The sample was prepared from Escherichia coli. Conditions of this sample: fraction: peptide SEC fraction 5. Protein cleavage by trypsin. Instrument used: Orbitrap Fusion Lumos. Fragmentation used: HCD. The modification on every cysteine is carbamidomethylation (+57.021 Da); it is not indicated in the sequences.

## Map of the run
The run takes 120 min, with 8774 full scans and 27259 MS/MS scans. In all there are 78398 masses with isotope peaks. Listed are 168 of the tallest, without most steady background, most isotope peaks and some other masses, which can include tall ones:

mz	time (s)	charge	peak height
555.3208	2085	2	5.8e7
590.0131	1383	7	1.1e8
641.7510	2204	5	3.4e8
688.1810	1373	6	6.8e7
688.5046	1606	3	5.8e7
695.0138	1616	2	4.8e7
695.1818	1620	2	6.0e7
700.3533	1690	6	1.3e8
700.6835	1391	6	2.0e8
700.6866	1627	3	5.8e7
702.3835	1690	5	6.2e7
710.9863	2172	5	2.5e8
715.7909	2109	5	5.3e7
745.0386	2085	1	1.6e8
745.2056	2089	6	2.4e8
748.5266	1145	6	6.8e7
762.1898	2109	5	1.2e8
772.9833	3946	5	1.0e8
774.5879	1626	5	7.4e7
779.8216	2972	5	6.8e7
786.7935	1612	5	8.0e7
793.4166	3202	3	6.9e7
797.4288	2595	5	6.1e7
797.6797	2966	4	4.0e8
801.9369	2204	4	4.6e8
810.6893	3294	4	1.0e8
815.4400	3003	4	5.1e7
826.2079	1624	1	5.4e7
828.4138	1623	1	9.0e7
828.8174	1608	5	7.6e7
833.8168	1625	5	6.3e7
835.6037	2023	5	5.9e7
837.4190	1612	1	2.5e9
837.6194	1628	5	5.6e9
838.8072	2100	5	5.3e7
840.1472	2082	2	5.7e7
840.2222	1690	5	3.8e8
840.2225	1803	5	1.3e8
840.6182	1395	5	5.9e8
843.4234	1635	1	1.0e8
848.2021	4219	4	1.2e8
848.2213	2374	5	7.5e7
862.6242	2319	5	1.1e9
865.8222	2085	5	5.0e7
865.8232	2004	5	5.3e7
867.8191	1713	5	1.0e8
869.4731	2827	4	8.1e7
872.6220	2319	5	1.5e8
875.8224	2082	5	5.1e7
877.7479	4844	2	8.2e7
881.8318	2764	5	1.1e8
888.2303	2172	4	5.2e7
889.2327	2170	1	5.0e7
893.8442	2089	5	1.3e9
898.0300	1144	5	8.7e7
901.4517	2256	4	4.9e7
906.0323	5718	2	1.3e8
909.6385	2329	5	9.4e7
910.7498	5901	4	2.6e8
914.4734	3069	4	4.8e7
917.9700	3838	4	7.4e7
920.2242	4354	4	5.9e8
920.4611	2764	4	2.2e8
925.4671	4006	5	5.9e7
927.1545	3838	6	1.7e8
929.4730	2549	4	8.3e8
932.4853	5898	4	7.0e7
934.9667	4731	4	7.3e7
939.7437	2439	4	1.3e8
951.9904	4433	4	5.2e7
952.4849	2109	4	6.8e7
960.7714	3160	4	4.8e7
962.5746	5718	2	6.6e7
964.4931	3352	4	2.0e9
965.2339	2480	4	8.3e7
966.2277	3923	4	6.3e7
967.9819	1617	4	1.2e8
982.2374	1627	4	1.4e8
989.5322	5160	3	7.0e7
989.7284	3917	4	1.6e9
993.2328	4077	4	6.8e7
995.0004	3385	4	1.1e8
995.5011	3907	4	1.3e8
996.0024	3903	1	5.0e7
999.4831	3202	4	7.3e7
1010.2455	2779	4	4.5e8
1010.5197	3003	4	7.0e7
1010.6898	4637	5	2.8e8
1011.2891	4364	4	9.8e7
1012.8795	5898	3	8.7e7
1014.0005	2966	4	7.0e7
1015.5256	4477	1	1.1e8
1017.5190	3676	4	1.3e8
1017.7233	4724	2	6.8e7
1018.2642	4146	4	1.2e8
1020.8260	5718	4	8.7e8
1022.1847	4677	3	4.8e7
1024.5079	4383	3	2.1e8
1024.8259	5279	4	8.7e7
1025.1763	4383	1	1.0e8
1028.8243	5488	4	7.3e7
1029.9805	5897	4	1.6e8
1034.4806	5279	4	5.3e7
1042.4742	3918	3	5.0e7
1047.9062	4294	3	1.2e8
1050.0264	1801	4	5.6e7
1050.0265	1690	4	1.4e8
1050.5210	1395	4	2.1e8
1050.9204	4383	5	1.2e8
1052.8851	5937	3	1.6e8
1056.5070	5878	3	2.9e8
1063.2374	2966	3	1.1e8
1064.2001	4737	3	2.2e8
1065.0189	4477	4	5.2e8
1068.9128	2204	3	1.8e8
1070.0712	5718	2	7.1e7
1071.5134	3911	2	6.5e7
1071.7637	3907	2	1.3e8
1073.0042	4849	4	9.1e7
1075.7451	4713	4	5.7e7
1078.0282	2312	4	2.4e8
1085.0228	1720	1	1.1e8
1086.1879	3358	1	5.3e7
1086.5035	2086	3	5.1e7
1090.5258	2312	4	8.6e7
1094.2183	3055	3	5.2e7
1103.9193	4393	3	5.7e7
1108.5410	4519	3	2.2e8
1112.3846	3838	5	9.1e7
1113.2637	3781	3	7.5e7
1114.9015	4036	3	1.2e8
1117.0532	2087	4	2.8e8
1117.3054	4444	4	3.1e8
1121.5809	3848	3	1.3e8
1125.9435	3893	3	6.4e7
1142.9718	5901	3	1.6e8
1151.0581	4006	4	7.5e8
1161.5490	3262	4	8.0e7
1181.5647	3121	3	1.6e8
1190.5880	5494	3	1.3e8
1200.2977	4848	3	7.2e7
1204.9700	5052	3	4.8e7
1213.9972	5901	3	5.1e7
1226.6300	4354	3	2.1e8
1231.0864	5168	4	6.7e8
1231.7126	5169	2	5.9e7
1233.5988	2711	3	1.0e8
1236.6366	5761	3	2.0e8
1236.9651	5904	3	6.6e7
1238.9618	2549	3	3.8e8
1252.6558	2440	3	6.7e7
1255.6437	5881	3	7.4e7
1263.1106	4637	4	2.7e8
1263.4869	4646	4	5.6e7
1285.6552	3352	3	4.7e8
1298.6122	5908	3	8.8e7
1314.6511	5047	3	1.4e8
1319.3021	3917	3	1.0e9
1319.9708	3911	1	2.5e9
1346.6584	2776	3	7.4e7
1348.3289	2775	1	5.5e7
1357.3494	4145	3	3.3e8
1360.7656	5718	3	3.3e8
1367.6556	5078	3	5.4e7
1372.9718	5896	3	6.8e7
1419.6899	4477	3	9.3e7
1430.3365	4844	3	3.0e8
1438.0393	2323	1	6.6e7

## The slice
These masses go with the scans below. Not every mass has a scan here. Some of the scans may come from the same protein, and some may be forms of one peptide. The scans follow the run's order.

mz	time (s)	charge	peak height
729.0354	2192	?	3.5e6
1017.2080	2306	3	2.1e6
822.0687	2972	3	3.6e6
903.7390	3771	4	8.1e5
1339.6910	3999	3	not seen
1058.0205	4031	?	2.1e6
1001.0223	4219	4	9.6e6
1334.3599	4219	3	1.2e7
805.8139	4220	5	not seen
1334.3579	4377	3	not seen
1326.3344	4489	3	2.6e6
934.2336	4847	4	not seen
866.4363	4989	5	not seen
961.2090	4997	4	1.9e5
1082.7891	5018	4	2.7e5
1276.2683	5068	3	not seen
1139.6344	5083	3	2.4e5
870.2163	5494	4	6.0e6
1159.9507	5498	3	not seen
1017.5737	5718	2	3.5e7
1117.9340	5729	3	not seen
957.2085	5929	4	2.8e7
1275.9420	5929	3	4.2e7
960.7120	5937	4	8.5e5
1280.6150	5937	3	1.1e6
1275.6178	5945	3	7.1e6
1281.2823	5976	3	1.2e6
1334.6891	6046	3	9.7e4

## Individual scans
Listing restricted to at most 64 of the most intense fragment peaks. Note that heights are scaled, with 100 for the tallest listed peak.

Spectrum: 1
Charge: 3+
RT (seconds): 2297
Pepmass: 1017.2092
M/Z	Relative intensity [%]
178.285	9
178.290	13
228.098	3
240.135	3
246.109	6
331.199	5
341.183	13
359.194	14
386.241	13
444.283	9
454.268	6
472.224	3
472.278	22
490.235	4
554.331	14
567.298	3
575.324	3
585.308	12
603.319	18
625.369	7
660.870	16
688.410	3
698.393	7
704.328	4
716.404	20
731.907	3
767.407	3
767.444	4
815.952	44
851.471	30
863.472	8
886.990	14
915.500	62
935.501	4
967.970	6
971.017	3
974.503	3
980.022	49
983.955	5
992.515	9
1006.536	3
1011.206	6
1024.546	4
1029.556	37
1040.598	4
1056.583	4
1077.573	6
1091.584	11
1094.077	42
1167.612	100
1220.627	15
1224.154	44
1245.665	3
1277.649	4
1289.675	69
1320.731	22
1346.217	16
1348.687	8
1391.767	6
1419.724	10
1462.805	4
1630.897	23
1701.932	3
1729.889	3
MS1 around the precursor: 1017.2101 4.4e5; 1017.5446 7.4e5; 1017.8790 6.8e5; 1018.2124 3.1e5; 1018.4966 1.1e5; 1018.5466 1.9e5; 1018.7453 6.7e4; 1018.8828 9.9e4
Match: TGSLIMIFEVEGAAPAAAPAKQEAAAPAPAAK
ID confidence: 99%
Lower-ranked matches: none close
Matched peaks: 228.098 [b(3)-H2O], 240.135 [int. AAP], 246.109 [b(3)], 331.199 [a(4)], 341.183 [b(4)-H2O], 359.194 [b(4)], 386.241 [y(4)], 444.283 [a(5)], 454.268 [b(5)-H2O], 472.278 [b(5)], 554.331 [y(6)], 575.324 [a(6)], 585.308 [b(6)-H2O], 603.319 [b(6)], 625.369 [y(7)], 660.870 [y(14)++], 688.410 [a(7)], 698.393 [b(7)-H2O], 716.404 [b(7)], 731.907 [y(16)++], 767.444 [y(9)], 815.952 [y(18)++], 851.471 [y(19)++], 863.472 [b(8)], 886.990 [y(20)++], 915.500 [y(21)++], 971.017 [y(22)-H2O++], 974.503 [b(9)-H2O], 980.022 [y(22)++], 992.515 [b(9)], 1006.536 [y(11)-H2O], 1011.206 [p-H2O+++], 1024.546 [y(11)], 1029.556 [y(23)++], 1077.573 [b(22)++], 1091.584 [b(10)], 1094.077 [y(24)++], 1167.612 [y(25)++], 1220.627 [b(11)], 1224.154 [y(26)++], 1277.649 [b(12)], 1289.675 [y(27)++], 1320.731 [y(14)], 1346.217 [y(28)++], 1348.687 [b(13)], 1391.767 [y(15)], 1419.724 [b(14)], 1462.805 [y(16)], 1630.897 [y(18)], 1701.932 [y(19)], 1729.889 [b(18)]

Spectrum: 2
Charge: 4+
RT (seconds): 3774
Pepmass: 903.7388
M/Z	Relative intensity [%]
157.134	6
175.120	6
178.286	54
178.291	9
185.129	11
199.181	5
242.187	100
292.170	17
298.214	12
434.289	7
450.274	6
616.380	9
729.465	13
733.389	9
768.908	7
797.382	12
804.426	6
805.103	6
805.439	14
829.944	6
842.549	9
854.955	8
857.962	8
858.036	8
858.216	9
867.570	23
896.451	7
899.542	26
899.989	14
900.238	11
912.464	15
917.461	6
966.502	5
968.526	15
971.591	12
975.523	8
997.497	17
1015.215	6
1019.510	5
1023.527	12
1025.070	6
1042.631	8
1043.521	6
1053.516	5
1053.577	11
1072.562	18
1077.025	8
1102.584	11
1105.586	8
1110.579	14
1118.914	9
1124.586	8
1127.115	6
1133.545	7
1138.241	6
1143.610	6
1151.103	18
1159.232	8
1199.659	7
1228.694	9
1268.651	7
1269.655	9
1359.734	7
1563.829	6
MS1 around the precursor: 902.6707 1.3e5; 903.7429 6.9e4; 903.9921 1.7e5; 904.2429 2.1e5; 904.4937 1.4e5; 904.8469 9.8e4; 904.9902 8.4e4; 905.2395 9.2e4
Match: LALVGDAAHTIHPLAGQGVNLGFMDAAELIAELKR
ID confidence: 90%
Lower-ranked matches: none close
Matched peaks: 157.134 [a(2)], 175.120 [y(1)], 185.129 [b(2)], 298.214 [b(3)], 616.380 [y(5)], 729.465 [y(6)], 805.103 [y(23)+++], 805.439 [y(23)+++ M+1], 842.549 [y(7)], 968.526 [b(20)++], 971.591 [y(8)], 1015.215 [y(29)+++], 1025.070 [b(21)++], 1042.631 [y(9)], 1053.577 [b(22)++], 1072.562 [y(31)+++], 1105.586 [y(32)+++], 1127.115 [b(23)++], 1199.659 [b(12)], 1228.694 [y(11)], 1359.734 [y(12)], 1563.829 [y(14)]

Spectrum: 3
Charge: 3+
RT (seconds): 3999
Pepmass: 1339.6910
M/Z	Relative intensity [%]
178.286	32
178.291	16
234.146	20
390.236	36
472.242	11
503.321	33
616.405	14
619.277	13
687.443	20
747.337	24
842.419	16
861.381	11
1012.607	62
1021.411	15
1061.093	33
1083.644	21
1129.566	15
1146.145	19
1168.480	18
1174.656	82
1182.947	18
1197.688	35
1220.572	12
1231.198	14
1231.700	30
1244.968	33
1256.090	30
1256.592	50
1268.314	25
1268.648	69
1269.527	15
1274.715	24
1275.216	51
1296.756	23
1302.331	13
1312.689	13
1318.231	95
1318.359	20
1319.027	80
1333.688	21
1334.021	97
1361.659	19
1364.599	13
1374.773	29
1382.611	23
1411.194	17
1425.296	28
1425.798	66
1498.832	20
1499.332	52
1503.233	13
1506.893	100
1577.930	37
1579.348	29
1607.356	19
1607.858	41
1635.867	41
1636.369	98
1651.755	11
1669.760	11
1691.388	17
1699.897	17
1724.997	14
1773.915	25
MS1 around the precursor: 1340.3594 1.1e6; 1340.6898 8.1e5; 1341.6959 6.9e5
Match: LTAGEM(ox)QGGCFTISSIGGLGTTHFAPIVNAPEVAILGVSK
ID confidence: 99%
Lower-ranked matches: none close
Matched peaks: 234.146 [y(2)], 390.236 [y(4)], 472.242 [b(5)], 503.321 [y(5)], 616.405 [y(6)], 619.277 [b(6)], 687.443 [y(7)], 747.337 [b(7)], 861.381 [b(9)], 1012.607 [y(10)], 1021.411 [b(10)], 1061.093 [y(21)++], 1083.644 [y(11)], 1146.145 [y(23)++], 1168.480 [b(11)], 1174.656 [y(24)++], 1197.688 [y(12)], 1220.572 [b(24)++], 1231.198 [y(25)++], 1231.700 [y(25)++ M+1], 1256.090 [b(25)++], 1256.592 [b(25)++ M+1], 1268.314 [y(38)+++], 1268.648 [y(38)+++ M+1], 1269.527 [b(12)], 1274.715 [y(26)++], 1275.216 [y(26)++ M+1], 1296.756 [y(13)], 1318.231 [y(27)++], 1318.359 [p-CH4SO+++], 1333.688 [p-H2O+++], 1334.021 [p-NH3+++], 1364.599 [b(13)-H2O], 1374.773 [y(28)++], 1382.611 [b(13)], 1425.296 [y(29)++], 1425.798 [y(29)++ M+1], 1498.832 [y(30)++], 1499.332 [y(30)++ M+1], 1503.233 [b(30)++], 1506.893 [y(15)], 1577.930 [y(16)], 1607.356 [y(32)++], 1607.858 [y(32)++ M+1], 1635.867 [y(33)++], 1636.369 [y(33)++ M+1], 1651.755 [b(16)-H2O], 1669.760 [b(16)], 1691.388 [y(34)-NH3++], 1699.897 [y(34)++], 1724.997 [y(17)]

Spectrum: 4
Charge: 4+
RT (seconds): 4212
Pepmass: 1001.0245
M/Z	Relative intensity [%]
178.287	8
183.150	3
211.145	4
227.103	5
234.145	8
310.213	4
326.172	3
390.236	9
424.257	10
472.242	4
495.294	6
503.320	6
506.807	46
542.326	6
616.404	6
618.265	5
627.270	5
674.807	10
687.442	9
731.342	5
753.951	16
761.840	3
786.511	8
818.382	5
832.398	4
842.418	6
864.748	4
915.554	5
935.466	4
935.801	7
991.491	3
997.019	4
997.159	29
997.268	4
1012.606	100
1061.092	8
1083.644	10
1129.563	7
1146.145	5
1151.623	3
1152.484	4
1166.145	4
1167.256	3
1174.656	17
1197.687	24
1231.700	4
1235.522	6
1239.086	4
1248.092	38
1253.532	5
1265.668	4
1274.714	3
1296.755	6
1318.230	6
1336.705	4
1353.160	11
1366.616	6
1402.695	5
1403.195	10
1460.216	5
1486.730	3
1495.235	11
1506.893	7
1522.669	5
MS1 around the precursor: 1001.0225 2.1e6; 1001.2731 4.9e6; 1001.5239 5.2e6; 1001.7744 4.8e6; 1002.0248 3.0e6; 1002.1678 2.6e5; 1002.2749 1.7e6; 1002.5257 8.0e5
Compared with scan 3, this peptide measures about 15.98 Da lighter. Shared peaks include that scan's y(12), y(13), y(15), y(21)++, y(23)++, y(24)++, y(26)++ and y(27)++. Moved by the same mass, divided by the ion's charge: scan 3's b(7) to 731.342, b(11) to 1152.484, b(12) to 1253.532, b(13) to 1366.616, b(25)++ to 1248.092.
Match: LTAGEMQGGCFTISSIGGLGTTHFAPIVNAPEVAILGVSK
ID confidence: 99%
Lower-ranked matches: none close
Matched peaks: 183.150 [int. PI-CO], 211.145 [int. PI], 227.103 [int. PE], 234.145 [y(2)], 310.213 [int. PIV], 326.172 [int. PEV], 390.236 [y(4)], 424.257 [int. PIVN], 472.242 [b(5)], 495.294 [int. PIVNA], 503.320 [y(5)], 506.807 [y(10)++], 542.326 [y(11)++], 616.404 [y(6)], 687.442 [y(7)], 731.342 [b(7)], 753.951 [y(15)++], 786.511 [y(8)], 915.554 [y(9)], 1012.606 [y(10)], 1061.092 [y(21)++], 1083.644 [y(11)], 1146.145 [y(23)++], 1152.484 [b(11)], 1166.145 [y(24)-NH3++], 1174.656 [y(24)++], 1197.687 [y(12)], 1235.522 [b(12)-H2O], 1239.086 [b(25)-H2O++], 1248.092 [b(25)++], 1253.532 [b(12)], 1274.714 [y(26)++], 1296.755 [y(13)], 1318.230 [y(27)++], 1353.160 [b(27)++], 1366.616 [b(13)], 1402.695 [b(28)++], 1403.195 [b(28)++ M+1], 1486.730 [b(30)-NH3++], 1495.235 [b(30)++], 1506.893 [y(15)], 1522.669 [b(15)-H2O]

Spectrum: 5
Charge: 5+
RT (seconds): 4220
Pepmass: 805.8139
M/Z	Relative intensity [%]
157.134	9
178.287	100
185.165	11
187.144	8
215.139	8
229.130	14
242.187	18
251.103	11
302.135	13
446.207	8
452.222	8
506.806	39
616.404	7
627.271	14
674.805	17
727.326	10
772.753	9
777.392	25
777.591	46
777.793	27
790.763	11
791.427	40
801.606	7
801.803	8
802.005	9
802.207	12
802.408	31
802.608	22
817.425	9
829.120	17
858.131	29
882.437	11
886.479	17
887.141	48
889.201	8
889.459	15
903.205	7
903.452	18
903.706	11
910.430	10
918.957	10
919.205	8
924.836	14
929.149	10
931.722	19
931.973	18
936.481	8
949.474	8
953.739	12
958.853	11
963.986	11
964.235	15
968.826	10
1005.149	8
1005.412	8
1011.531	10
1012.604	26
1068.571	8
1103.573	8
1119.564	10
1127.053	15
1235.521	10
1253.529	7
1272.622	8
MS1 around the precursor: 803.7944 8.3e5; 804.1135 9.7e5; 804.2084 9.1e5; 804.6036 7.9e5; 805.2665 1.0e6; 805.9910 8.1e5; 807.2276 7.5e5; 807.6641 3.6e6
Match: no confident match

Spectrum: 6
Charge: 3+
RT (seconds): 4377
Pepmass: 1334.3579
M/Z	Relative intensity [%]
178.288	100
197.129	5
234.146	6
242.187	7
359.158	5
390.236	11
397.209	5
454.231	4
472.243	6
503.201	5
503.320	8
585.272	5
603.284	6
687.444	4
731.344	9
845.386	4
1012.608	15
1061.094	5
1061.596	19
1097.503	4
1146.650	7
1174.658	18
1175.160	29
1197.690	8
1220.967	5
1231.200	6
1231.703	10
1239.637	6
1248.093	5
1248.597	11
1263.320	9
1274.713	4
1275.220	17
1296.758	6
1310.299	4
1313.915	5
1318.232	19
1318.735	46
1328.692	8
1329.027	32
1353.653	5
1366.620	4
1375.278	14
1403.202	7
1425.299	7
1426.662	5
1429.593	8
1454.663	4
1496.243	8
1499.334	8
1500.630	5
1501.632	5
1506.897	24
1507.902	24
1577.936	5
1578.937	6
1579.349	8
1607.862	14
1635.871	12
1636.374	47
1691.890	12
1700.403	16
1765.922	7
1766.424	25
The same neutral mass as scan 4, at another charge, but 3 min later. Shared peaks include scan 4's y(10), y(12), y(13), y(15), y(21)++, y(24)++, y(26)++ and y(27)++.
Match: LTAGEMQGGCFTISSIGGLGTTHFAPIVNAPEVAILGVSK
ID confidence: 90%
Lower-ranked matches: none close
Matched peaks: 197.129 [b(2)-H2O], 234.146 [y(2)], 359.158 [int. TAGE], 390.236 [y(4)], 397.209 [int. APEV], 454.231 [b(5)-H2O], 472.243 [b(5)], 503.320 [y(5)], 585.272 [b(6)-H2O], 603.284 [b(6)], 687.444 [y(7)], 731.344 [b(7)], 845.386 [b(9)], 1012.608 [y(10)], 1061.094 [y(21)++], 1174.658 [y(24)++], 1175.160 [y(24)++ M+1], 1197.690 [y(12)], 1231.200 [y(25)++], 1231.703 [y(25)++ M+1], 1248.093 [b(25)++], 1248.597 [b(25)++ M+1], 1274.713 [y(26)++], 1296.758 [y(13)], 1318.232 [y(27)++], 1318.735 [y(27)++ M+1], 1328.692 [p-NH3+++], 1329.027 [p-NH3+++ M+1], 1366.620 [b(13)], 1425.299 [y(29)++], 1506.897 [y(15)], 1507.902 [y(15) M+1], 1577.936 [y(16)], 1578.937 [y(16) M+1], 1635.871 [y(33)++]

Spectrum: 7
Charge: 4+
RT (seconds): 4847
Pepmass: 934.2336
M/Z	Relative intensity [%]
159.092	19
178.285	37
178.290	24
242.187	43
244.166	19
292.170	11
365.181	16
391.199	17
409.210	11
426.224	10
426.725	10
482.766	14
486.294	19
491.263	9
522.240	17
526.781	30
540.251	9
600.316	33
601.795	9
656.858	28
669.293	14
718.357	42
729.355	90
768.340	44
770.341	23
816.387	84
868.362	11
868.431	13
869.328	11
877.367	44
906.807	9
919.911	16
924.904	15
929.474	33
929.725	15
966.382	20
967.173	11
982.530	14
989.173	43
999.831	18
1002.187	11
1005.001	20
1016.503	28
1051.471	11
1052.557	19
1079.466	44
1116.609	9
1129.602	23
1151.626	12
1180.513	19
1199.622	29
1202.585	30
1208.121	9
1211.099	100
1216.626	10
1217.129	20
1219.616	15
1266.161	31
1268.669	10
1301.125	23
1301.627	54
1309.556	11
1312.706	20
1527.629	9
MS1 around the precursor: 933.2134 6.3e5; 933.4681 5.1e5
Match: QVFHGEGILAFLPLSDPHLCSIVWSLSPEEAQR picked at isotope +1
ID confidence: 90%
Lower-ranked matches: none close
Matched peaks: 159.092 [imm W], 365.181 [y(6)++], 491.263 [b(9)++], 526.781 [b(10)++], 600.316 [b(11)++], 601.795 [y(10)++], 656.858 [b(12)++], 729.355 [y(6)], 816.387 [y(7)], 868.431 [b(8)], 929.474 [y(8)], 929.725 [p-NH3++++], 1002.187 [b(27)+++], 1005.001 [y(17)++], 1016.503 [y(9)], 1052.557 [b(10)], 1199.622 [b(11)], 1202.585 [y(10)], 1208.121 [b(22)-NH3++], 1211.099 [y(21)++], 1216.626 [b(22)++], 1217.129 [b(22)++ M+1], 1266.161 [b(23)++], 1312.706 [b(12)]

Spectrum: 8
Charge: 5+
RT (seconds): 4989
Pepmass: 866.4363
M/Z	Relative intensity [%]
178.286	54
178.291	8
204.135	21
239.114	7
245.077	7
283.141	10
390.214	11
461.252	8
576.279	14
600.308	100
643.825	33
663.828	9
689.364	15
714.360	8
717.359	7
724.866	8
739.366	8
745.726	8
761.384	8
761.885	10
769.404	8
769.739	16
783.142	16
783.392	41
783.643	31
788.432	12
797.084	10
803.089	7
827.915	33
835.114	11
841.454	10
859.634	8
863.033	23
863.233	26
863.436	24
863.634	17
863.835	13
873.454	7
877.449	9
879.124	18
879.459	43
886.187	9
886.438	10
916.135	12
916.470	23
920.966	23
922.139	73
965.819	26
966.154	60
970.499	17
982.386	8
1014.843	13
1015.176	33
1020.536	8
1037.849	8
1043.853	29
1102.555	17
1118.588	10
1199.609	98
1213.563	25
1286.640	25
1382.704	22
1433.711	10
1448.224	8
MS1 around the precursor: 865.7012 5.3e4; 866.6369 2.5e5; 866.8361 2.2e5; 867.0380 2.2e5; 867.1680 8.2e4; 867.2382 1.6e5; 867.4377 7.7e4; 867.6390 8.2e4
Match: HTSFQIKPEQYNIVGEHLLATLDEMFSPGQEVLDAWGK
ID confidence: 90%
Lower-ranked matches: none close
Matched peaks: 204.135 [y(2)], 239.114 [b(2)], 245.077 [int. DE], 283.141 [int. PGQ], 390.214 [y(3)], 461.252 [y(4)], 576.279 [y(5)], 600.308 [y(11)++], 643.825 [y(12)++], 689.364 [y(6)], 714.360 [b(6)], 717.359 [y(13)++], 745.726 [b(19)+++], 769.404 [b(20)+++], 769.739 [b(20)+++ M+1], 788.432 [y(7)], 803.089 [b(21)+++], 863.033 [p-NH3^5], 863.233 [p-NH3^5 M+1], 863.436 [b(15)-NH3++], 879.124 [b(23)+++], 879.459 [b(23)+++ M+1], 922.139 [b(24)+++], 965.819 [b(25)+++], 966.154 [b(25)+++ M+1], 1014.843 [b(26)+++], 1015.176 [b(26)+++ M+1], 1043.853 [b(27)+++], 1102.555 [y(10)], 1199.609 [y(11)], 1286.640 [y(12)], 1382.704 [b(24)++], 1433.711 [y(13)], 1448.224 [b(25)++]

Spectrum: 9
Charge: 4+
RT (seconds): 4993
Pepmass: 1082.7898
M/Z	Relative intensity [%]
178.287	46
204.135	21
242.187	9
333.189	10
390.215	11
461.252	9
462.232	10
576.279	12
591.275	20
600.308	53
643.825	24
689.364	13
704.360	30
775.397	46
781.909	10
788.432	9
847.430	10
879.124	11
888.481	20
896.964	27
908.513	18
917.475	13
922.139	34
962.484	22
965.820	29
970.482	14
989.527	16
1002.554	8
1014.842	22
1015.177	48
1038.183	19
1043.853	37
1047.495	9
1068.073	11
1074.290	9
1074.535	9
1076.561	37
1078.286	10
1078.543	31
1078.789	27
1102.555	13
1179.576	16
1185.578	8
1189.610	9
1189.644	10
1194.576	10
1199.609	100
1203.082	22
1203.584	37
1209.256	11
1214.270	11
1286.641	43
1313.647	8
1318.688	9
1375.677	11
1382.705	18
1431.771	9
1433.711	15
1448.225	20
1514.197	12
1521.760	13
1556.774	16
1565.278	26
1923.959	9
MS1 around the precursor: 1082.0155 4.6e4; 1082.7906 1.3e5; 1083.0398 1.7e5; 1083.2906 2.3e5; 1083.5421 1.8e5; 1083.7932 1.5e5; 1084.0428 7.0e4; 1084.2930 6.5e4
The same neutral mass as scan 8, at another charge and at about the same time. The peaks in common include scan 8's y(6), y(7), y(10), y(11), y(11)++, y(12), y(12)++ and y(13).
Match: HTSFQIKPEQYNIVGEHLLATLDEMFSPGQEVLDAWGK
ID confidence: 90%
Lower-ranked matches: none close
Matched peaks: 204.135 [y(2)], 242.187 [int. IK], 390.215 [y(3)], 461.252 [y(4)], 576.279 [y(5)], 600.308 [y(11)++], 643.825 [y(12)++], 689.364 [y(6)], 788.432 [y(7)], 879.124 [b(23)+++], 917.475 [y(8)], 922.139 [b(24)+++], 965.820 [b(25)+++], 1014.842 [b(26)+++], 1015.177 [b(26)+++ M+1], 1043.853 [b(27)+++], 1047.495 [y(19)++], 1078.286 [p-H2O++++], 1078.543 [p-NH3++++], 1078.789 [p-NH3++++ M+1], 1102.555 [y(10)], 1179.576 [b(10)-NH3], 1199.609 [y(11)], 1286.641 [y(12)], 1313.647 [b(35)+++], 1375.677 [b(36)+++], 1382.705 [b(24)++], 1433.711 [y(13)], 1448.225 [b(25)++], 1521.760 [b(26)++], 1556.774 [b(27)-NH3++], 1565.278 [b(27)++]

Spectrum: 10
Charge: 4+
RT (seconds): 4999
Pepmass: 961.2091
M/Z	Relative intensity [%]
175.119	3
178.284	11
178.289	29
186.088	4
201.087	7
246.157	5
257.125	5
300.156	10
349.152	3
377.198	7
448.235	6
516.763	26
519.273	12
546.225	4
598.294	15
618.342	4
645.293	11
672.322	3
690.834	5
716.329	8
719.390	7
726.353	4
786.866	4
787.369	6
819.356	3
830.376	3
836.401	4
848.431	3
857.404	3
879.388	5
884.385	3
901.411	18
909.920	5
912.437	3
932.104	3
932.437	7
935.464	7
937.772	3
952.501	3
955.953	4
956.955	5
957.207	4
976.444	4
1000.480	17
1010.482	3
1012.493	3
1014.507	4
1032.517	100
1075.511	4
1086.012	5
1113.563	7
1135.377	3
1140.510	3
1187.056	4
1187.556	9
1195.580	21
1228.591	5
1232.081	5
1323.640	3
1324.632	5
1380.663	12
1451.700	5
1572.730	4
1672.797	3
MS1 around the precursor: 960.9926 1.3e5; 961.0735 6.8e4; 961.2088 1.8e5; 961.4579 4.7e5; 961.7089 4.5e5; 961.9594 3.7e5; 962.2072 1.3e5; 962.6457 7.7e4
Match: AEVMDVANAVLDGTDAVM(ox)LSAETAAGQYPSETVAAMAR
ID confidence: 99%
Lower-ranked matches: none close
Matched peaks: 175.119 [y(1)], 186.088 [int. AN], 201.087 [b(2)], 246.157 [y(2)], 257.125 [int. ANA], 300.156 [b(3)], 349.152 [int. GQY], 377.198 [y(3)], 448.235 [y(4)], 516.763 [y(10)++], 519.273 [y(5)], 546.225 [b(5)], 598.294 [y(11)++], 618.342 [y(6)], 645.293 [b(6)], 690.834 [y(13)++], 716.329 [b(7)], 719.390 [y(7)], 726.353 [y(14)++], 830.376 [b(8)], 848.431 [y(8)], 884.385 [b(9)-NH3], 901.411 [b(9)], 912.437 [y(18)++], 935.464 [y(9)], 955.953 [y(19)++], 956.955 [p-NH3++++], 957.207 [p-NH3++++ M+1], 1000.480 [b(10)], 1012.493 [y(20)++], 1014.507 [y(10)-H2O], 1032.517 [y(10)], 1086.012 [y(21)++], 1113.563 [b(11)], 1195.580 [y(11)], 1228.591 [b(12)], 1323.640 [y(12)], 1324.632 [y(12) M+1], 1380.663 [y(13)], 1451.700 [y(14)], 1572.730 [b(16)]

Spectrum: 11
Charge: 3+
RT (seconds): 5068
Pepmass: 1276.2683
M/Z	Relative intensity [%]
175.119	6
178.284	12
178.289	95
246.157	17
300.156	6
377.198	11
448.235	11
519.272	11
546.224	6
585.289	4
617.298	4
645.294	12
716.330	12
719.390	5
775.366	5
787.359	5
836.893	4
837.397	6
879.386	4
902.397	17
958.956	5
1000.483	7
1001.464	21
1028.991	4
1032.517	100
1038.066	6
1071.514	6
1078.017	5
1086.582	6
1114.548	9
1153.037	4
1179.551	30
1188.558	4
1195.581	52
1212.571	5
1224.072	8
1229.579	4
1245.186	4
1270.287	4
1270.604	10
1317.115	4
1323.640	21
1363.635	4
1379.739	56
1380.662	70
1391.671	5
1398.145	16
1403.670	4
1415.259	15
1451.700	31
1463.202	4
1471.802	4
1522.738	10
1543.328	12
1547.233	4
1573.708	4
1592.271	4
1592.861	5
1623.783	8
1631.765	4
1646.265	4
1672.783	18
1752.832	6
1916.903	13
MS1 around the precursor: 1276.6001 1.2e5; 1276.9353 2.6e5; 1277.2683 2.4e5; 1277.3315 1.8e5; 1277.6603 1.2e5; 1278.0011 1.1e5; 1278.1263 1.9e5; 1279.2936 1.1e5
Against scan 10, this peptide measures about 15.02 Da lighter. Recurring here: scan 10's y(4), y(5), y(7), y(10), y(11), y(12), y(13) and y(14).
Match: AEVMDVAN(deam)AVLDGTDAVMLSAETAAGQYPSETVAAMAR
ID confidence: 98%
Lower-ranked matches: none close
Matched peaks: 175.119 [y(1)], 246.157 [y(2)], 300.156 [b(3)], 377.198 [y(3)], 448.235 [y(4)], 519.272 [y(5)], 546.224 [b(5)], 585.289 [int. PSETVA], 617.298 [a(6)], 645.294 [b(6)], 716.330 [b(7)], 719.390 [y(7)], 902.397 [b(9)], 1001.464 [b(10)], 1032.517 [y(10)], 1078.017 [y(21)++], 1114.548 [b(11)], 1195.581 [y(11)], 1229.579 [b(12)], 1270.604 [p-NH3+++], 1323.640 [y(12)], 1363.635 [y(13)-NH3], 1380.662 [y(13)], 1451.700 [y(14)], 1463.202 [y(29)++], 1522.738 [y(15)], 1547.233 [y(31)-H2O++], 1573.708 [b(16)], 1623.783 [y(16)], 1672.783 [b(17)], 1752.832 [y(17)], 1916.903 [b(19)]

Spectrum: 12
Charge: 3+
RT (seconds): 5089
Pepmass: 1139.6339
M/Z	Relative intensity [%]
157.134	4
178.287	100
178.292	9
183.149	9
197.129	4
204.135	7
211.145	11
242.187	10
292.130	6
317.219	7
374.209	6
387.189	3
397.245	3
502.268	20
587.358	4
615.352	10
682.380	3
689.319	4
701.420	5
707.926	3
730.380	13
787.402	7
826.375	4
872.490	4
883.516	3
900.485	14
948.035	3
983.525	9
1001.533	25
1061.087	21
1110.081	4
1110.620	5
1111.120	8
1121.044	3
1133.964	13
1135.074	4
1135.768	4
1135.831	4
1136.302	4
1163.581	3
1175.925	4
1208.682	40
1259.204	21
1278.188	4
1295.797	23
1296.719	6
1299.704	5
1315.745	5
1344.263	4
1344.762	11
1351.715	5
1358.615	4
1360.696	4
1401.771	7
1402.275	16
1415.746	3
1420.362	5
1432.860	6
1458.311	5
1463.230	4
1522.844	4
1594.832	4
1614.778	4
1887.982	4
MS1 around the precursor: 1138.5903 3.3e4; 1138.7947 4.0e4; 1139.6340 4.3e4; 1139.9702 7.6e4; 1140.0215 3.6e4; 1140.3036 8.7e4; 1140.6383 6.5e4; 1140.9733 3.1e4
Match: PIYQIDGLTPVVPEESFVHPTAVLIGDVILGK
ID confidence: 99%
Lower-ranked matches: none close
Matched peaks: 183.149 [a(2)], 197.129 [int. PV], 204.135 [y(2)], 211.145 [b(2)], 292.130 [int. YQ], 317.219 [y(3)], 374.209 [b(3)], 387.189 [int. DGLT], 397.245 [int. TPVV], 502.268 [b(4)], 587.358 [a(5)], 615.352 [b(5)], 689.319 [int. PEESFV], 701.420 [y(7)], 707.926 [y(14)-H2O++], 730.380 [b(6)], 787.402 [b(7)], 872.490 [a(8)], 883.516 [y(17)++], 900.485 [b(8)], 948.035 [y(18)++], 983.525 [b(9)-H2O], 1001.533 [b(9)], 1061.087 [y(20)++], 1110.081 [b(20)++], 1110.620 [y(21)++], 1111.120 [y(21)++ M+1], 1133.964 [p-NH3+++], 1208.682 [y(23)++], 1259.204 [y(24)++], 1295.797 [y(13)], 1296.719 [b(12)], 1315.745 [y(25)++], 1344.263 [y(26)++], 1344.762 [y(26)++ M+1], 1401.771 [y(27)++], 1402.275 [y(27)++ M+1], 1432.860 [y(14)], 1458.311 [y(28)++]

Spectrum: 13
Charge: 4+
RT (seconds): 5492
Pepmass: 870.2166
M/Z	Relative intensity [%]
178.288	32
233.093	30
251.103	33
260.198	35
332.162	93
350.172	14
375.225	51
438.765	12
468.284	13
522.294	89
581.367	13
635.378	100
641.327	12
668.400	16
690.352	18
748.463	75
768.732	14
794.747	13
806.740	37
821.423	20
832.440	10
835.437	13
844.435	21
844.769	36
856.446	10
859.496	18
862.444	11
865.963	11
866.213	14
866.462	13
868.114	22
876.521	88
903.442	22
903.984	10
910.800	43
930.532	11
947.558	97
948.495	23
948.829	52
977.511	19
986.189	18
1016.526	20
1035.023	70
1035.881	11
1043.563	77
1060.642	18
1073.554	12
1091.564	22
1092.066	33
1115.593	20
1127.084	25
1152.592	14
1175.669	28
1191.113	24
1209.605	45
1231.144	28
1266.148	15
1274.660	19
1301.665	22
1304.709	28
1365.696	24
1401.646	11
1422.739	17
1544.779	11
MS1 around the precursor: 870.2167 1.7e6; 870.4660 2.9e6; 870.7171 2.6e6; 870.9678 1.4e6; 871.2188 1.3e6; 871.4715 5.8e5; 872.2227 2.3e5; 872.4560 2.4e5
Match: YSVPGVTLISPPPHHDIYSIEDLAQLIFDLK
ID confidence: 99%
Lower-ranked matches: none close
Matched peaks: 233.093 [b(2)-H2O], 251.103 [b(2)], 260.198 [y(2)], 332.162 [b(3)-H2O], 350.172 [b(3)], 375.225 [y(3)], 438.765 [y(7)++], 468.284 [int. PGVTL], 522.294 [y(4)], 581.367 [int. PGVTLI], 635.378 [y(5)], 748.463 [y(6)], 806.740 [b(22)+++], 844.435 [b(23)+++], 844.769 [b(23)+++ M+1], 859.496 [y(7)-NH3], 865.963 [p-NH3++++], 866.213 [p-NH3++++ M+1], 866.462 [p-NH3++++ M+2], 868.114 [b(24)+++], 876.521 [y(7)], 910.800 [b(25)+++], 930.532 [b(9)], 947.558 [y(8)], 986.189 [b(27)+++], 1043.563 [y(28)+++], 1060.642 [y(9)], 1073.554 [b(29)+++], 1175.669 [y(10)], 1209.605 [b(22)++], 1231.144 [y(21)++], 1266.148 [b(23)++], 1274.660 [y(22)++], 1301.665 [b(24)++], 1304.709 [y(11)], 1365.696 [b(25)++]

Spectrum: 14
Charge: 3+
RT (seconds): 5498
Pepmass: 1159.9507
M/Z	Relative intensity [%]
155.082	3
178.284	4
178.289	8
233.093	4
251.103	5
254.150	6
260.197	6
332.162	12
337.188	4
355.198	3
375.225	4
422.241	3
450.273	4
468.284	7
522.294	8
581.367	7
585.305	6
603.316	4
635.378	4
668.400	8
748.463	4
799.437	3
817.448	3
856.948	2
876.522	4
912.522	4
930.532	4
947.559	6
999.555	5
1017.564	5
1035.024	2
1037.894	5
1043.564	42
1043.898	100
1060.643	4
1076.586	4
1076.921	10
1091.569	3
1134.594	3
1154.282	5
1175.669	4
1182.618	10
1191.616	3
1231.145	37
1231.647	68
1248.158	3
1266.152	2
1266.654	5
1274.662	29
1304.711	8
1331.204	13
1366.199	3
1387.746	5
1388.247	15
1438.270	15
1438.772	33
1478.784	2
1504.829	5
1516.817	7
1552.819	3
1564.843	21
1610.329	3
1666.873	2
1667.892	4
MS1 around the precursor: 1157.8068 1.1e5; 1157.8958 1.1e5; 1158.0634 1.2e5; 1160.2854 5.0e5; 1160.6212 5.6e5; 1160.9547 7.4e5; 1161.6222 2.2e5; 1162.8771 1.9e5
Same neutral mass as scan 13, in a different charge state and at about the same time. Shared peaks include that scan's y(7), y(8), y(9), y(10), y(11), y(21)++, y(22)++ and y(28)+++.
Match: YSVPGVTLISPPPHHDIYSIEDLAQLIFDLK
ID confidence: 99%
Lower-ranked matches: none close
Matched peaks: 155.082 [int. PG], 233.093 [b(2)-H2O], 251.103 [b(2)], 254.150 [int. VPG], 260.197 [y(2)], 332.162 [b(3)-H2O], 355.198 [int. PGVT], 375.225 [y(3)], 468.284 [int. PGVTL], 522.294 [y(4)], 581.367 [int. PGVTLI], 585.305 [b(6)-H2O], 603.316 [b(6)], 635.378 [y(5)], 748.463 [y(6)], 799.437 [b(8)-H2O], 817.448 [b(8)], 876.522 [y(7)], 912.522 [b(9)-H2O], 930.532 [b(9)], 947.559 [y(8)], 999.555 [b(10)-H2O], 1017.564 [b(10)], 1043.564 [y(28)+++], 1043.898 [y(28)+++ M+1], 1060.643 [y(9)], 1076.586 [y(29)+++], 1076.921 [y(29)+++ M+1], 1154.282 [p-NH3+++], 1175.669 [y(10)], 1182.618 [y(20)++], 1231.145 [y(21)++], 1231.647 [y(21)++ M+1], 1266.152 [b(23)++], 1266.654 [b(23)++ M+1], 1274.662 [y(22)++], 1304.711 [y(11)], 1331.204 [y(23)++], 1387.746 [y(24)++], 1388.247 [y(24)++ M+1], 1438.270 [y(25)++], 1438.772 [y(25)++ M+1], 1478.784 [b(27)++], 1504.829 [y(13)], 1564.843 [y(28)++], 1667.892 [y(14)]

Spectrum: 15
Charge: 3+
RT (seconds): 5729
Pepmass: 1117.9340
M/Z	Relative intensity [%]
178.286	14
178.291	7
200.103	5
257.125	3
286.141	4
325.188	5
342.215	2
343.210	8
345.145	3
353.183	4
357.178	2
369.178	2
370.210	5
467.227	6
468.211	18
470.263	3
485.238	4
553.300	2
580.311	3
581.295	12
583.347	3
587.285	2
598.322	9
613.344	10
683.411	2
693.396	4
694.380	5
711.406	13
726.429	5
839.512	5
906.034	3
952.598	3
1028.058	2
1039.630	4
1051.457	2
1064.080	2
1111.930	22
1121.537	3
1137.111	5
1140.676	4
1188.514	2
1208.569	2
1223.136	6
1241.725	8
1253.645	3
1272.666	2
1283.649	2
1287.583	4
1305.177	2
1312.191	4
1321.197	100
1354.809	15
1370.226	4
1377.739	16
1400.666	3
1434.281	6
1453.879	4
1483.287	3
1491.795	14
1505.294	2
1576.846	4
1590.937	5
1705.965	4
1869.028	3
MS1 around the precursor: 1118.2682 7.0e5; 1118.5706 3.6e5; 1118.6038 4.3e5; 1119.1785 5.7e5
Match: QAGIDLLPVGDFAWYDHVLTTSLLLGNVPAR
ID confidence: 99%
Lower-ranked matches: none close
Matched peaks: 200.103 [b(2)], 257.125 [b(3)], 286.141 [int. GID], 342.215 [a(4)], 343.210 [y(3)], 353.183 [b(4)-NH3], 357.178 [int. AGID], 369.178 [int. PVGD], 370.210 [b(4)], 467.227 [b(5)-H2O], 468.211 [b(5)-NH3], 485.238 [b(5)], 580.311 [b(6)-H2O], 581.295 [b(6)-NH3], 587.285 [int. PVGDFA], 598.322 [b(6)], 613.344 [y(6)], 683.411 [a(7)], 693.396 [b(7)-H2O], 694.380 [b(7)-NH3], 711.406 [b(7)], 726.429 [y(7)], 839.512 [y(8)], 952.598 [y(9)], 1028.058 [y(18)++], 1039.630 [y(10)], 1111.930 [p-H2O+++], 1137.111 [y(20)++], 1140.676 [y(11)], 1223.136 [y(22)++], 1241.725 [y(12)], 1272.666 [y(23)++], 1305.177 [b(24)-NH3++], 1312.191 [y(24)-H2O++], 1321.197 [y(24)++], 1354.809 [y(13)], 1370.226 [b(25)++], 1377.739 [y(25)++], 1434.281 [y(26)++], 1453.879 [y(14)], 1483.287 [y(27)-NH3++], 1491.795 [y(27)++], 1505.294 [b(28)++], 1576.846 [y(29)++], 1590.937 [y(15)], 1705.965 [y(16)], 1869.028 [y(17)]

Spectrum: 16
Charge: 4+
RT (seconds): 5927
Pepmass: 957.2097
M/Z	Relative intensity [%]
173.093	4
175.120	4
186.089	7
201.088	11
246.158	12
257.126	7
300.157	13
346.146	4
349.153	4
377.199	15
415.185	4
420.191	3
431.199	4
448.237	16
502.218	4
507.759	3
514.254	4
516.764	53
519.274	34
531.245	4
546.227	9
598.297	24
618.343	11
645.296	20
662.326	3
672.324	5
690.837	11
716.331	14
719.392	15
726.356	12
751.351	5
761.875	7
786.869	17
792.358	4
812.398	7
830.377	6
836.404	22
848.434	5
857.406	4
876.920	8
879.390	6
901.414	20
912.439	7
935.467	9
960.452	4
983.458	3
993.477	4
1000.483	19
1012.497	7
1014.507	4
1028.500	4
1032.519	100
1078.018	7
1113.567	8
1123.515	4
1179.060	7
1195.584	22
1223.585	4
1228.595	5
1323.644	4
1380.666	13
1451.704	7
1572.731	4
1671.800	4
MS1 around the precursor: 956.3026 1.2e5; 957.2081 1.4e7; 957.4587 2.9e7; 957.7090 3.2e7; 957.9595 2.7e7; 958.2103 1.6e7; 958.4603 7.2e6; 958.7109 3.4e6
Against scan 11, this peptide measures about 0.97 Da lighter. Shared peaks include scan 11's y(5), y(7), y(10), y(11), y(12), y(13), y(14) and y(21)++. Moved by the same mass: scan 11's b(9) to 901.414, b(10) to 1000.483, b(11) to 1113.567, b(12) to 1228.595, b(16) to 1572.731.
Match: AEVMDVANAVLDGTDAVMLSAETAAGQYPSETVAAMAR
ID confidence: 99%
Lower-ranked matches: none close
Matched peaks: 173.093 [a(2)], 175.120 [y(1)], 186.089 [int. AN], 201.088 [b(2)], 246.158 [y(2)], 257.126 [int. ANA], 300.157 [b(3)], 346.146 [int. VMD], 349.153 [int. GQY], 377.199 [y(3)], 415.185 [int. PSET], 420.191 [int. AGQY], 431.199 [b(4)], 448.237 [y(4)], 507.759 [y(10)-H2O++], 514.254 [int. PSETV], 516.764 [y(10)++], 519.274 [y(5)], 546.227 [b(5)], 598.297 [y(11)++], 618.343 [y(6)], 645.296 [b(6)], 662.326 [y(12)++], 690.837 [y(13)++], 716.331 [b(7)], 719.392 [y(7)], 726.356 [y(14)++], 761.875 [y(15)++], 812.398 [y(16)++], 830.377 [b(8)], 848.434 [y(8)], 876.920 [y(17)++], 901.414 [b(9)], 912.439 [y(18)++], 935.467 [y(9)], 983.458 [b(10)-NH3], 1000.483 [b(10)], 1012.497 [y(20)++], 1014.507 [y(10)-H2O], 1032.519 [y(10)], 1078.018 [y(21)++], 1113.567 [b(11)], 1195.584 [y(11)], 1228.595 [b(12)], 1323.644 [y(12)], 1380.666 [y(13)], 1451.704 [y(14)], 1572.731 [b(16)], 1671.800 [b(17)]

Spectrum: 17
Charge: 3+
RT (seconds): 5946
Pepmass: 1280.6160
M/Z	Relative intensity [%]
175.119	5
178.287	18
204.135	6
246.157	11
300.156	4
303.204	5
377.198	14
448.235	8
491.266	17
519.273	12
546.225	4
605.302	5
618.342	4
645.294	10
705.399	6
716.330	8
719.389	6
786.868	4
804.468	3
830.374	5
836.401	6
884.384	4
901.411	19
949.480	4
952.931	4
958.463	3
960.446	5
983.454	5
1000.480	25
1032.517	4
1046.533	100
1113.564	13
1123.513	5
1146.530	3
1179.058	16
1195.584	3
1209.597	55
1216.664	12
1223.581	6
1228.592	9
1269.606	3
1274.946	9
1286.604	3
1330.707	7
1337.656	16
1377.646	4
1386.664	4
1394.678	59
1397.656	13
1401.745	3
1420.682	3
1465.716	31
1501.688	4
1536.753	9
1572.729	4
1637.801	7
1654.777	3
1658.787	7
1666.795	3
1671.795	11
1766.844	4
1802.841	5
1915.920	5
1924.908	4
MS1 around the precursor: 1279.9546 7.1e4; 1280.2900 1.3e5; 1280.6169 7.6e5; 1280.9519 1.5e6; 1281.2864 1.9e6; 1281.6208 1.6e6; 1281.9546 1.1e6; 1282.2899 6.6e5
Against scan 16, this peptide measures about 14.02 Da heavier. Shared peaks include that scan's b(17), y(1), y(2), y(3), y(4), y(5), y(6) and y(7). Shifted by that mass, divided by the ion's charge: scan 16's y(9) to 949.480, y(10) to 1046.533, y(11) to 1209.597, y(11)++ to 605.302, y(12) to 1337.656.
Match: AEVMDVANAVLDGTDAVMLSAETAAGQYPSE(me)TVAAMAR
ID confidence: 90%
Lower-ranked matches: none close
Matched peaks: 175.119 [y(1)], 246.157 [y(2)], 300.156 [b(3)], 377.198 [y(3)], 448.235 [y(4)], 519.273 [y(5)], 546.225 [b(5)], 605.302 [y(11)++], 618.342 [y(6)], 645.294 [b(6)], 716.330 [b(7)], 719.389 [y(7)], 830.374 [b(8)], 884.384 [b(9)-NH3], 901.411 [b(9)], 949.480 [y(9)], 983.454 [b(10)-NH3], 1000.480 [b(10)], 1046.533 [y(10)], 1113.564 [b(11)], 1209.597 [y(11)], 1228.592 [b(12)], 1269.606 [y(25)-NH3++], 1274.946 [p-NH3+++], 1337.656 [y(12)], 1377.646 [y(13)-NH3], 1386.664 [b(14)], 1394.678 [y(13)], 1420.682 [y(28)++], 1465.716 [y(14)], 1501.688 [b(15)], 1536.753 [y(15)], 1572.729 [b(16)], 1637.801 [y(16)], 1654.777 [b(17)-NH3], 1671.795 [b(17)], 1766.844 [y(17)], 1802.841 [b(18)], 1915.920 [b(19)], 1924.908 [y(19)]

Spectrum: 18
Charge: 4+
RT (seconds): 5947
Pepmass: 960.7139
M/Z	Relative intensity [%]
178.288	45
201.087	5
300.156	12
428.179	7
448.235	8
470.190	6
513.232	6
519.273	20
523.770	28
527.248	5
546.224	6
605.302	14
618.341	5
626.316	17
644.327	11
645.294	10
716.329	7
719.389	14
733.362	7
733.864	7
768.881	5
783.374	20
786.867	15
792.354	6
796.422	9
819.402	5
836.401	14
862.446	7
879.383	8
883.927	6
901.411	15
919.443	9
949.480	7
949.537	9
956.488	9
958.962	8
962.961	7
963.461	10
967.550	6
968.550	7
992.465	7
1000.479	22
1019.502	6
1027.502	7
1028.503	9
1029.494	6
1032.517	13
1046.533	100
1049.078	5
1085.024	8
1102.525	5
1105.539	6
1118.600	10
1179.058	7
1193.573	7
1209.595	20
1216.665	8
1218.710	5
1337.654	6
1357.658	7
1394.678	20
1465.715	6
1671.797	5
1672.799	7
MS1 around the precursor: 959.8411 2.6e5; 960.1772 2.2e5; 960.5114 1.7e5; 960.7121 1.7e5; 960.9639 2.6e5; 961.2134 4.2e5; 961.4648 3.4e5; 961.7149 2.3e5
Same neutral mass as scan 17, in a different charge state and at about the same time. Recurring here: scan 17's y(7), y(9), y(10), y(11), y(11)++, y(12), y(13) and y(14).
Match: AEVMDVANAVLDGTDAVMLSAETAAGQYPSE(me)TVAAMAR
ID confidence: 90%
Lower-ranked matches: none close
Matched peaks: 201.087 [b(2)], 300.156 [b(3)], 448.235 [y(4)], 519.273 [y(5)], 523.770 [y(10)++], 546.224 [b(5)], 605.302 [y(11)++], 618.341 [y(6)], 645.294 [b(6)], 716.329 [b(7)], 719.389 [y(7)], 733.362 [y(14)++], 733.864 [y(14)++ M+1], 768.881 [y(15)++], 819.402 [y(16)++], 862.446 [y(8)], 883.927 [y(17)++], 901.411 [b(9)], 919.443 [y(18)++], 949.480 [y(9)], 962.961 [y(19)++], 963.461 [y(19)++ M+1], 1000.479 [b(10)], 1019.502 [y(20)++], 1046.533 [y(10)], 1085.024 [y(21)++], 1209.595 [y(11)], 1337.654 [y(12)], 1394.678 [y(13)], 1465.715 [y(14)], 1671.797 [b(17)], 1672.799 [b(17) M+1]

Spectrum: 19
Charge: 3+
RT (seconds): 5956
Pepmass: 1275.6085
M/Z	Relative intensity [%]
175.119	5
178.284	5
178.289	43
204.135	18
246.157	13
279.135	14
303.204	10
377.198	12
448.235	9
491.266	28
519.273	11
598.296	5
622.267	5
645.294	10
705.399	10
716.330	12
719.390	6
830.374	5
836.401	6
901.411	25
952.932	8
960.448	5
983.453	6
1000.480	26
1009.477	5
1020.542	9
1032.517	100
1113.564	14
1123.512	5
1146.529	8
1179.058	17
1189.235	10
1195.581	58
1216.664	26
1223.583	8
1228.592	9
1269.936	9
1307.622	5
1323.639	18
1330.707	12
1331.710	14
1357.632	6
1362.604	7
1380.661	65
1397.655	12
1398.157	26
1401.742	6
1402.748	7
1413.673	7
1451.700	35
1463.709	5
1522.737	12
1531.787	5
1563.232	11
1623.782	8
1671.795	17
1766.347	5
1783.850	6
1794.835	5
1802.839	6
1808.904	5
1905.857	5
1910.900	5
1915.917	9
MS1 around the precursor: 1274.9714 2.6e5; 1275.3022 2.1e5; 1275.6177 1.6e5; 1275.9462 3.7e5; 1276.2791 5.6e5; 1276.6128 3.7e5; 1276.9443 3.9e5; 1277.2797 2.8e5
Match: unidentified

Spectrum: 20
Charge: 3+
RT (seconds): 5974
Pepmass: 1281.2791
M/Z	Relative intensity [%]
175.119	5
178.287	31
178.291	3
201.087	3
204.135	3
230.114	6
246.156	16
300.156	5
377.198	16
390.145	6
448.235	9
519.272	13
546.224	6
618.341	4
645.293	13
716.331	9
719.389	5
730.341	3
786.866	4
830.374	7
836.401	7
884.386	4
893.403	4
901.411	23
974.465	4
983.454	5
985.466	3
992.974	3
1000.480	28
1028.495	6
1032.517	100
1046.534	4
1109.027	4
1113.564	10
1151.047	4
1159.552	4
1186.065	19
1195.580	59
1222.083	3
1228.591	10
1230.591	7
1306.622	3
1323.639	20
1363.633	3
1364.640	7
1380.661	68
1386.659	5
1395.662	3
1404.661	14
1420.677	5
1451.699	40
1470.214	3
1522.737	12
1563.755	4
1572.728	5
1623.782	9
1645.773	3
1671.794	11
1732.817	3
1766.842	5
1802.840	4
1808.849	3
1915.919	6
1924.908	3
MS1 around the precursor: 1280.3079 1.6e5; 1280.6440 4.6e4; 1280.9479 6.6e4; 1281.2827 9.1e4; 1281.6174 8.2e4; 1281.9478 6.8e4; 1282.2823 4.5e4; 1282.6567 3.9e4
The same neutral mass as scan 10, in a different charge state, but 16 min later. The peaks in common include scan 10's y(5), y(6), y(7), y(10), y(11), y(12), y(13) and y(14).
Match: AEVMDVANAVLDGTDAVM(ox)LSAETAAGQYPSETVAAMAR
ID confidence: 99%
Lower-ranked matches: none close
Matched peaks: 175.119 [y(1)], 201.087 [b(2)], 246.156 [y(2)], 300.156 [b(3)], 377.198 [y(3)], 448.235 [y(4)], 519.272 [y(5)], 546.224 [b(5)], 618.341 [y(6)], 645.293 [b(6)], 716.331 [b(7)], 719.389 [y(7)], 830.374 [b(8)], 884.386 [b(9)-NH3], 901.411 [b(9)], 983.454 [b(10)-NH3], 1000.480 [b(10)], 1032.517 [y(10)], 1113.564 [b(11)], 1195.580 [y(11)], 1228.591 [b(12)], 1306.622 [y(12)-NH3], 1323.639 [y(12)], 1363.633 [y(13)-NH3], 1380.661 [y(13)], 1386.659 [b(14)], 1451.699 [y(14)], 1522.737 [y(15)], 1563.755 [y(31)++], 1572.728 [b(16)], 1623.782 [y(16)], 1671.794 [b(17)]

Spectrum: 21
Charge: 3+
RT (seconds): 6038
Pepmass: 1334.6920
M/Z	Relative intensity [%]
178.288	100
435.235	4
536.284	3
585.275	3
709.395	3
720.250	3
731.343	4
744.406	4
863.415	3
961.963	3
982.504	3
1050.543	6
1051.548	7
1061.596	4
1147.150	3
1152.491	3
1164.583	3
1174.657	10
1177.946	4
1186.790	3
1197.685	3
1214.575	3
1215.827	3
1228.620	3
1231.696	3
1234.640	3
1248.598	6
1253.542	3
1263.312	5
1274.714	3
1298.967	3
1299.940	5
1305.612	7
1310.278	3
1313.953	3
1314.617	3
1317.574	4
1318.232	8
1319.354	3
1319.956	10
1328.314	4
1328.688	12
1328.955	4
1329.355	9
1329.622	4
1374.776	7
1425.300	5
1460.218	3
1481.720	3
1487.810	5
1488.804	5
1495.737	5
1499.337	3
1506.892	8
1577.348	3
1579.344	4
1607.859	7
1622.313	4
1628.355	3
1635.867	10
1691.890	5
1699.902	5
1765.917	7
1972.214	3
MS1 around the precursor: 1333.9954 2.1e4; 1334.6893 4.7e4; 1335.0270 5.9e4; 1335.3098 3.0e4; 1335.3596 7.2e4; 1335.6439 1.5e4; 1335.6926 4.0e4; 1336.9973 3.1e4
Match: LTAGEMQGGCFTISSIGGLGTTHFAPIVNAPEVAILGVSK picked at isotope +1
ID confidence: 60%
Lower-ranked matches: none close
Matched peaks: 585.275 [b(6)-H2O], 731.343 [b(7)], 1152.491 [b(11)], 1174.657 [y(24)++], 1197.685 [y(12)], 1253.542 [b(12)], 1274.714 [y(26)++], 1318.232 [y(27)++], 1328.688 [p-NH3+++], 1374.776 [y(28)++], 1425.300 [y(29)++], 1506.892 [y(15)], 1635.867 [y(33)++], 1699.902 [y(34)++]

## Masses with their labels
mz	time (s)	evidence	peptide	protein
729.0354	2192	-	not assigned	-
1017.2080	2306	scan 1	TGSLIMIFEVEGAAPAAAPAKQEAAAPAPAAK	aceF
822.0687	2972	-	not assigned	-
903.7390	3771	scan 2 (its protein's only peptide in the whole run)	LALVGDAAHTIHPLAGQGVNLGFMDAAELIAELKR	ubiI (rests on one peptide)
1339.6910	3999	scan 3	LTAGEM(ox)QGGCFTISSIGGLGTTHFAPIVNAPEVAILGVSK	aceF
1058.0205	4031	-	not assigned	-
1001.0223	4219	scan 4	LTAGEMQGGCFTISSIGGLGTTHFAPIVNAPEVAILGVSK	aceF
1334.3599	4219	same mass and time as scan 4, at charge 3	LTAGEMQGGCFTISSIGGLGTTHFAPIVNAPEVAILGVSK	aceF
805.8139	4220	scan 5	not assigned	-
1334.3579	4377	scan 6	LTAGEMQGGCFTISSIGGLGTTHFAPIVNAPEVAILGVSK	aceF
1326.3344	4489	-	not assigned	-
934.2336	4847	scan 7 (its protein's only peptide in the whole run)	QVFHGEGILAFLPLSDPHLCSIVWSLSPEEAQR picked at isotope +1	ubiI (rests on one peptide)
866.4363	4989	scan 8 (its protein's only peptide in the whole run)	HTSFQIKPEQYNIVGEHLLATLDEMFSPGQEVLDAWGK	hmp (rests on one peptide)
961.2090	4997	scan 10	AEVMDVANAVLDGTDAVM(ox)LSAETAAGQYPSETVAAMAR	pykA
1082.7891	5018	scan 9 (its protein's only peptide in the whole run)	HTSFQIKPEQYNIVGEHLLATLDEMFSPGQEVLDAWGK	hmp (rests on one peptide)
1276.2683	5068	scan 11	AEVMDVAN(deam)AVLDGTDAVMLSAETAAGQYPSETVAAMAR	pykA
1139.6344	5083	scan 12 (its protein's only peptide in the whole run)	PIYQIDGLTPVVPEESFVHPTAVLIGDVILGK	paaY (rests on one peptide)
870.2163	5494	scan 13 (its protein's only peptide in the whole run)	YSVPGVTLISPPPHHDIYSIEDLAQLIFDLK	gltB (rests on one peptide)
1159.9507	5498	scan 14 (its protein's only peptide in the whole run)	YSVPGVTLISPPPHHDIYSIEDLAQLIFDLK	gltB (rests on one peptide)
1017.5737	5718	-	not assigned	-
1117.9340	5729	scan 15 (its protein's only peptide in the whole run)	QAGIDLLPVGDFAWYDHVLTTSLLLGNVPAR	metE (rests on one peptide)
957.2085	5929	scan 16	AEVMDVANAVLDGTDAVMLSAETAAGQYPSETVAAMAR	pykA
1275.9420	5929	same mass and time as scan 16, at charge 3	AEVMDVANAVLDGTDAVMLSAETAAGQYPSETVAAMAR	pykA
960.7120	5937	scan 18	AEVMDVANAVLDGTDAVMLSAETAAGQYPSE(me)TVAAMAR	pykA
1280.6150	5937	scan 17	AEVMDVANAVLDGTDAVMLSAETAAGQYPSE(me)TVAAMAR	pykA
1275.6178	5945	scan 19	not assigned	-
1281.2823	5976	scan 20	AEVMDVANAVLDGTDAVM(ox)LSAETAAGQYPSETVAAMAR	pykA
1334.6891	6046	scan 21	LTAGEMQGGCFTISSIGGLGTTHFAPIVNAPEVAILGVSK picked at isotope +1 (uncertain)	aceF, if the peptide is right

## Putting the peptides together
- Scans 1, 3, 4 and 6: 2 peptides of Dihydrolipoyllysine-residue acetyltransferase component of pyruvate dehydrogenase complex (aceF, P06959). These scans cover residues 271-302 and 538-577 of its 630 residues. Scan 21 may belong here too.
- Scans 2 and 7: 2 peptides of 2-octaprenylphenol hydroxylase (ubiI, P25535). These scans cover residues 204-236 and 284-318 of its 400 residues.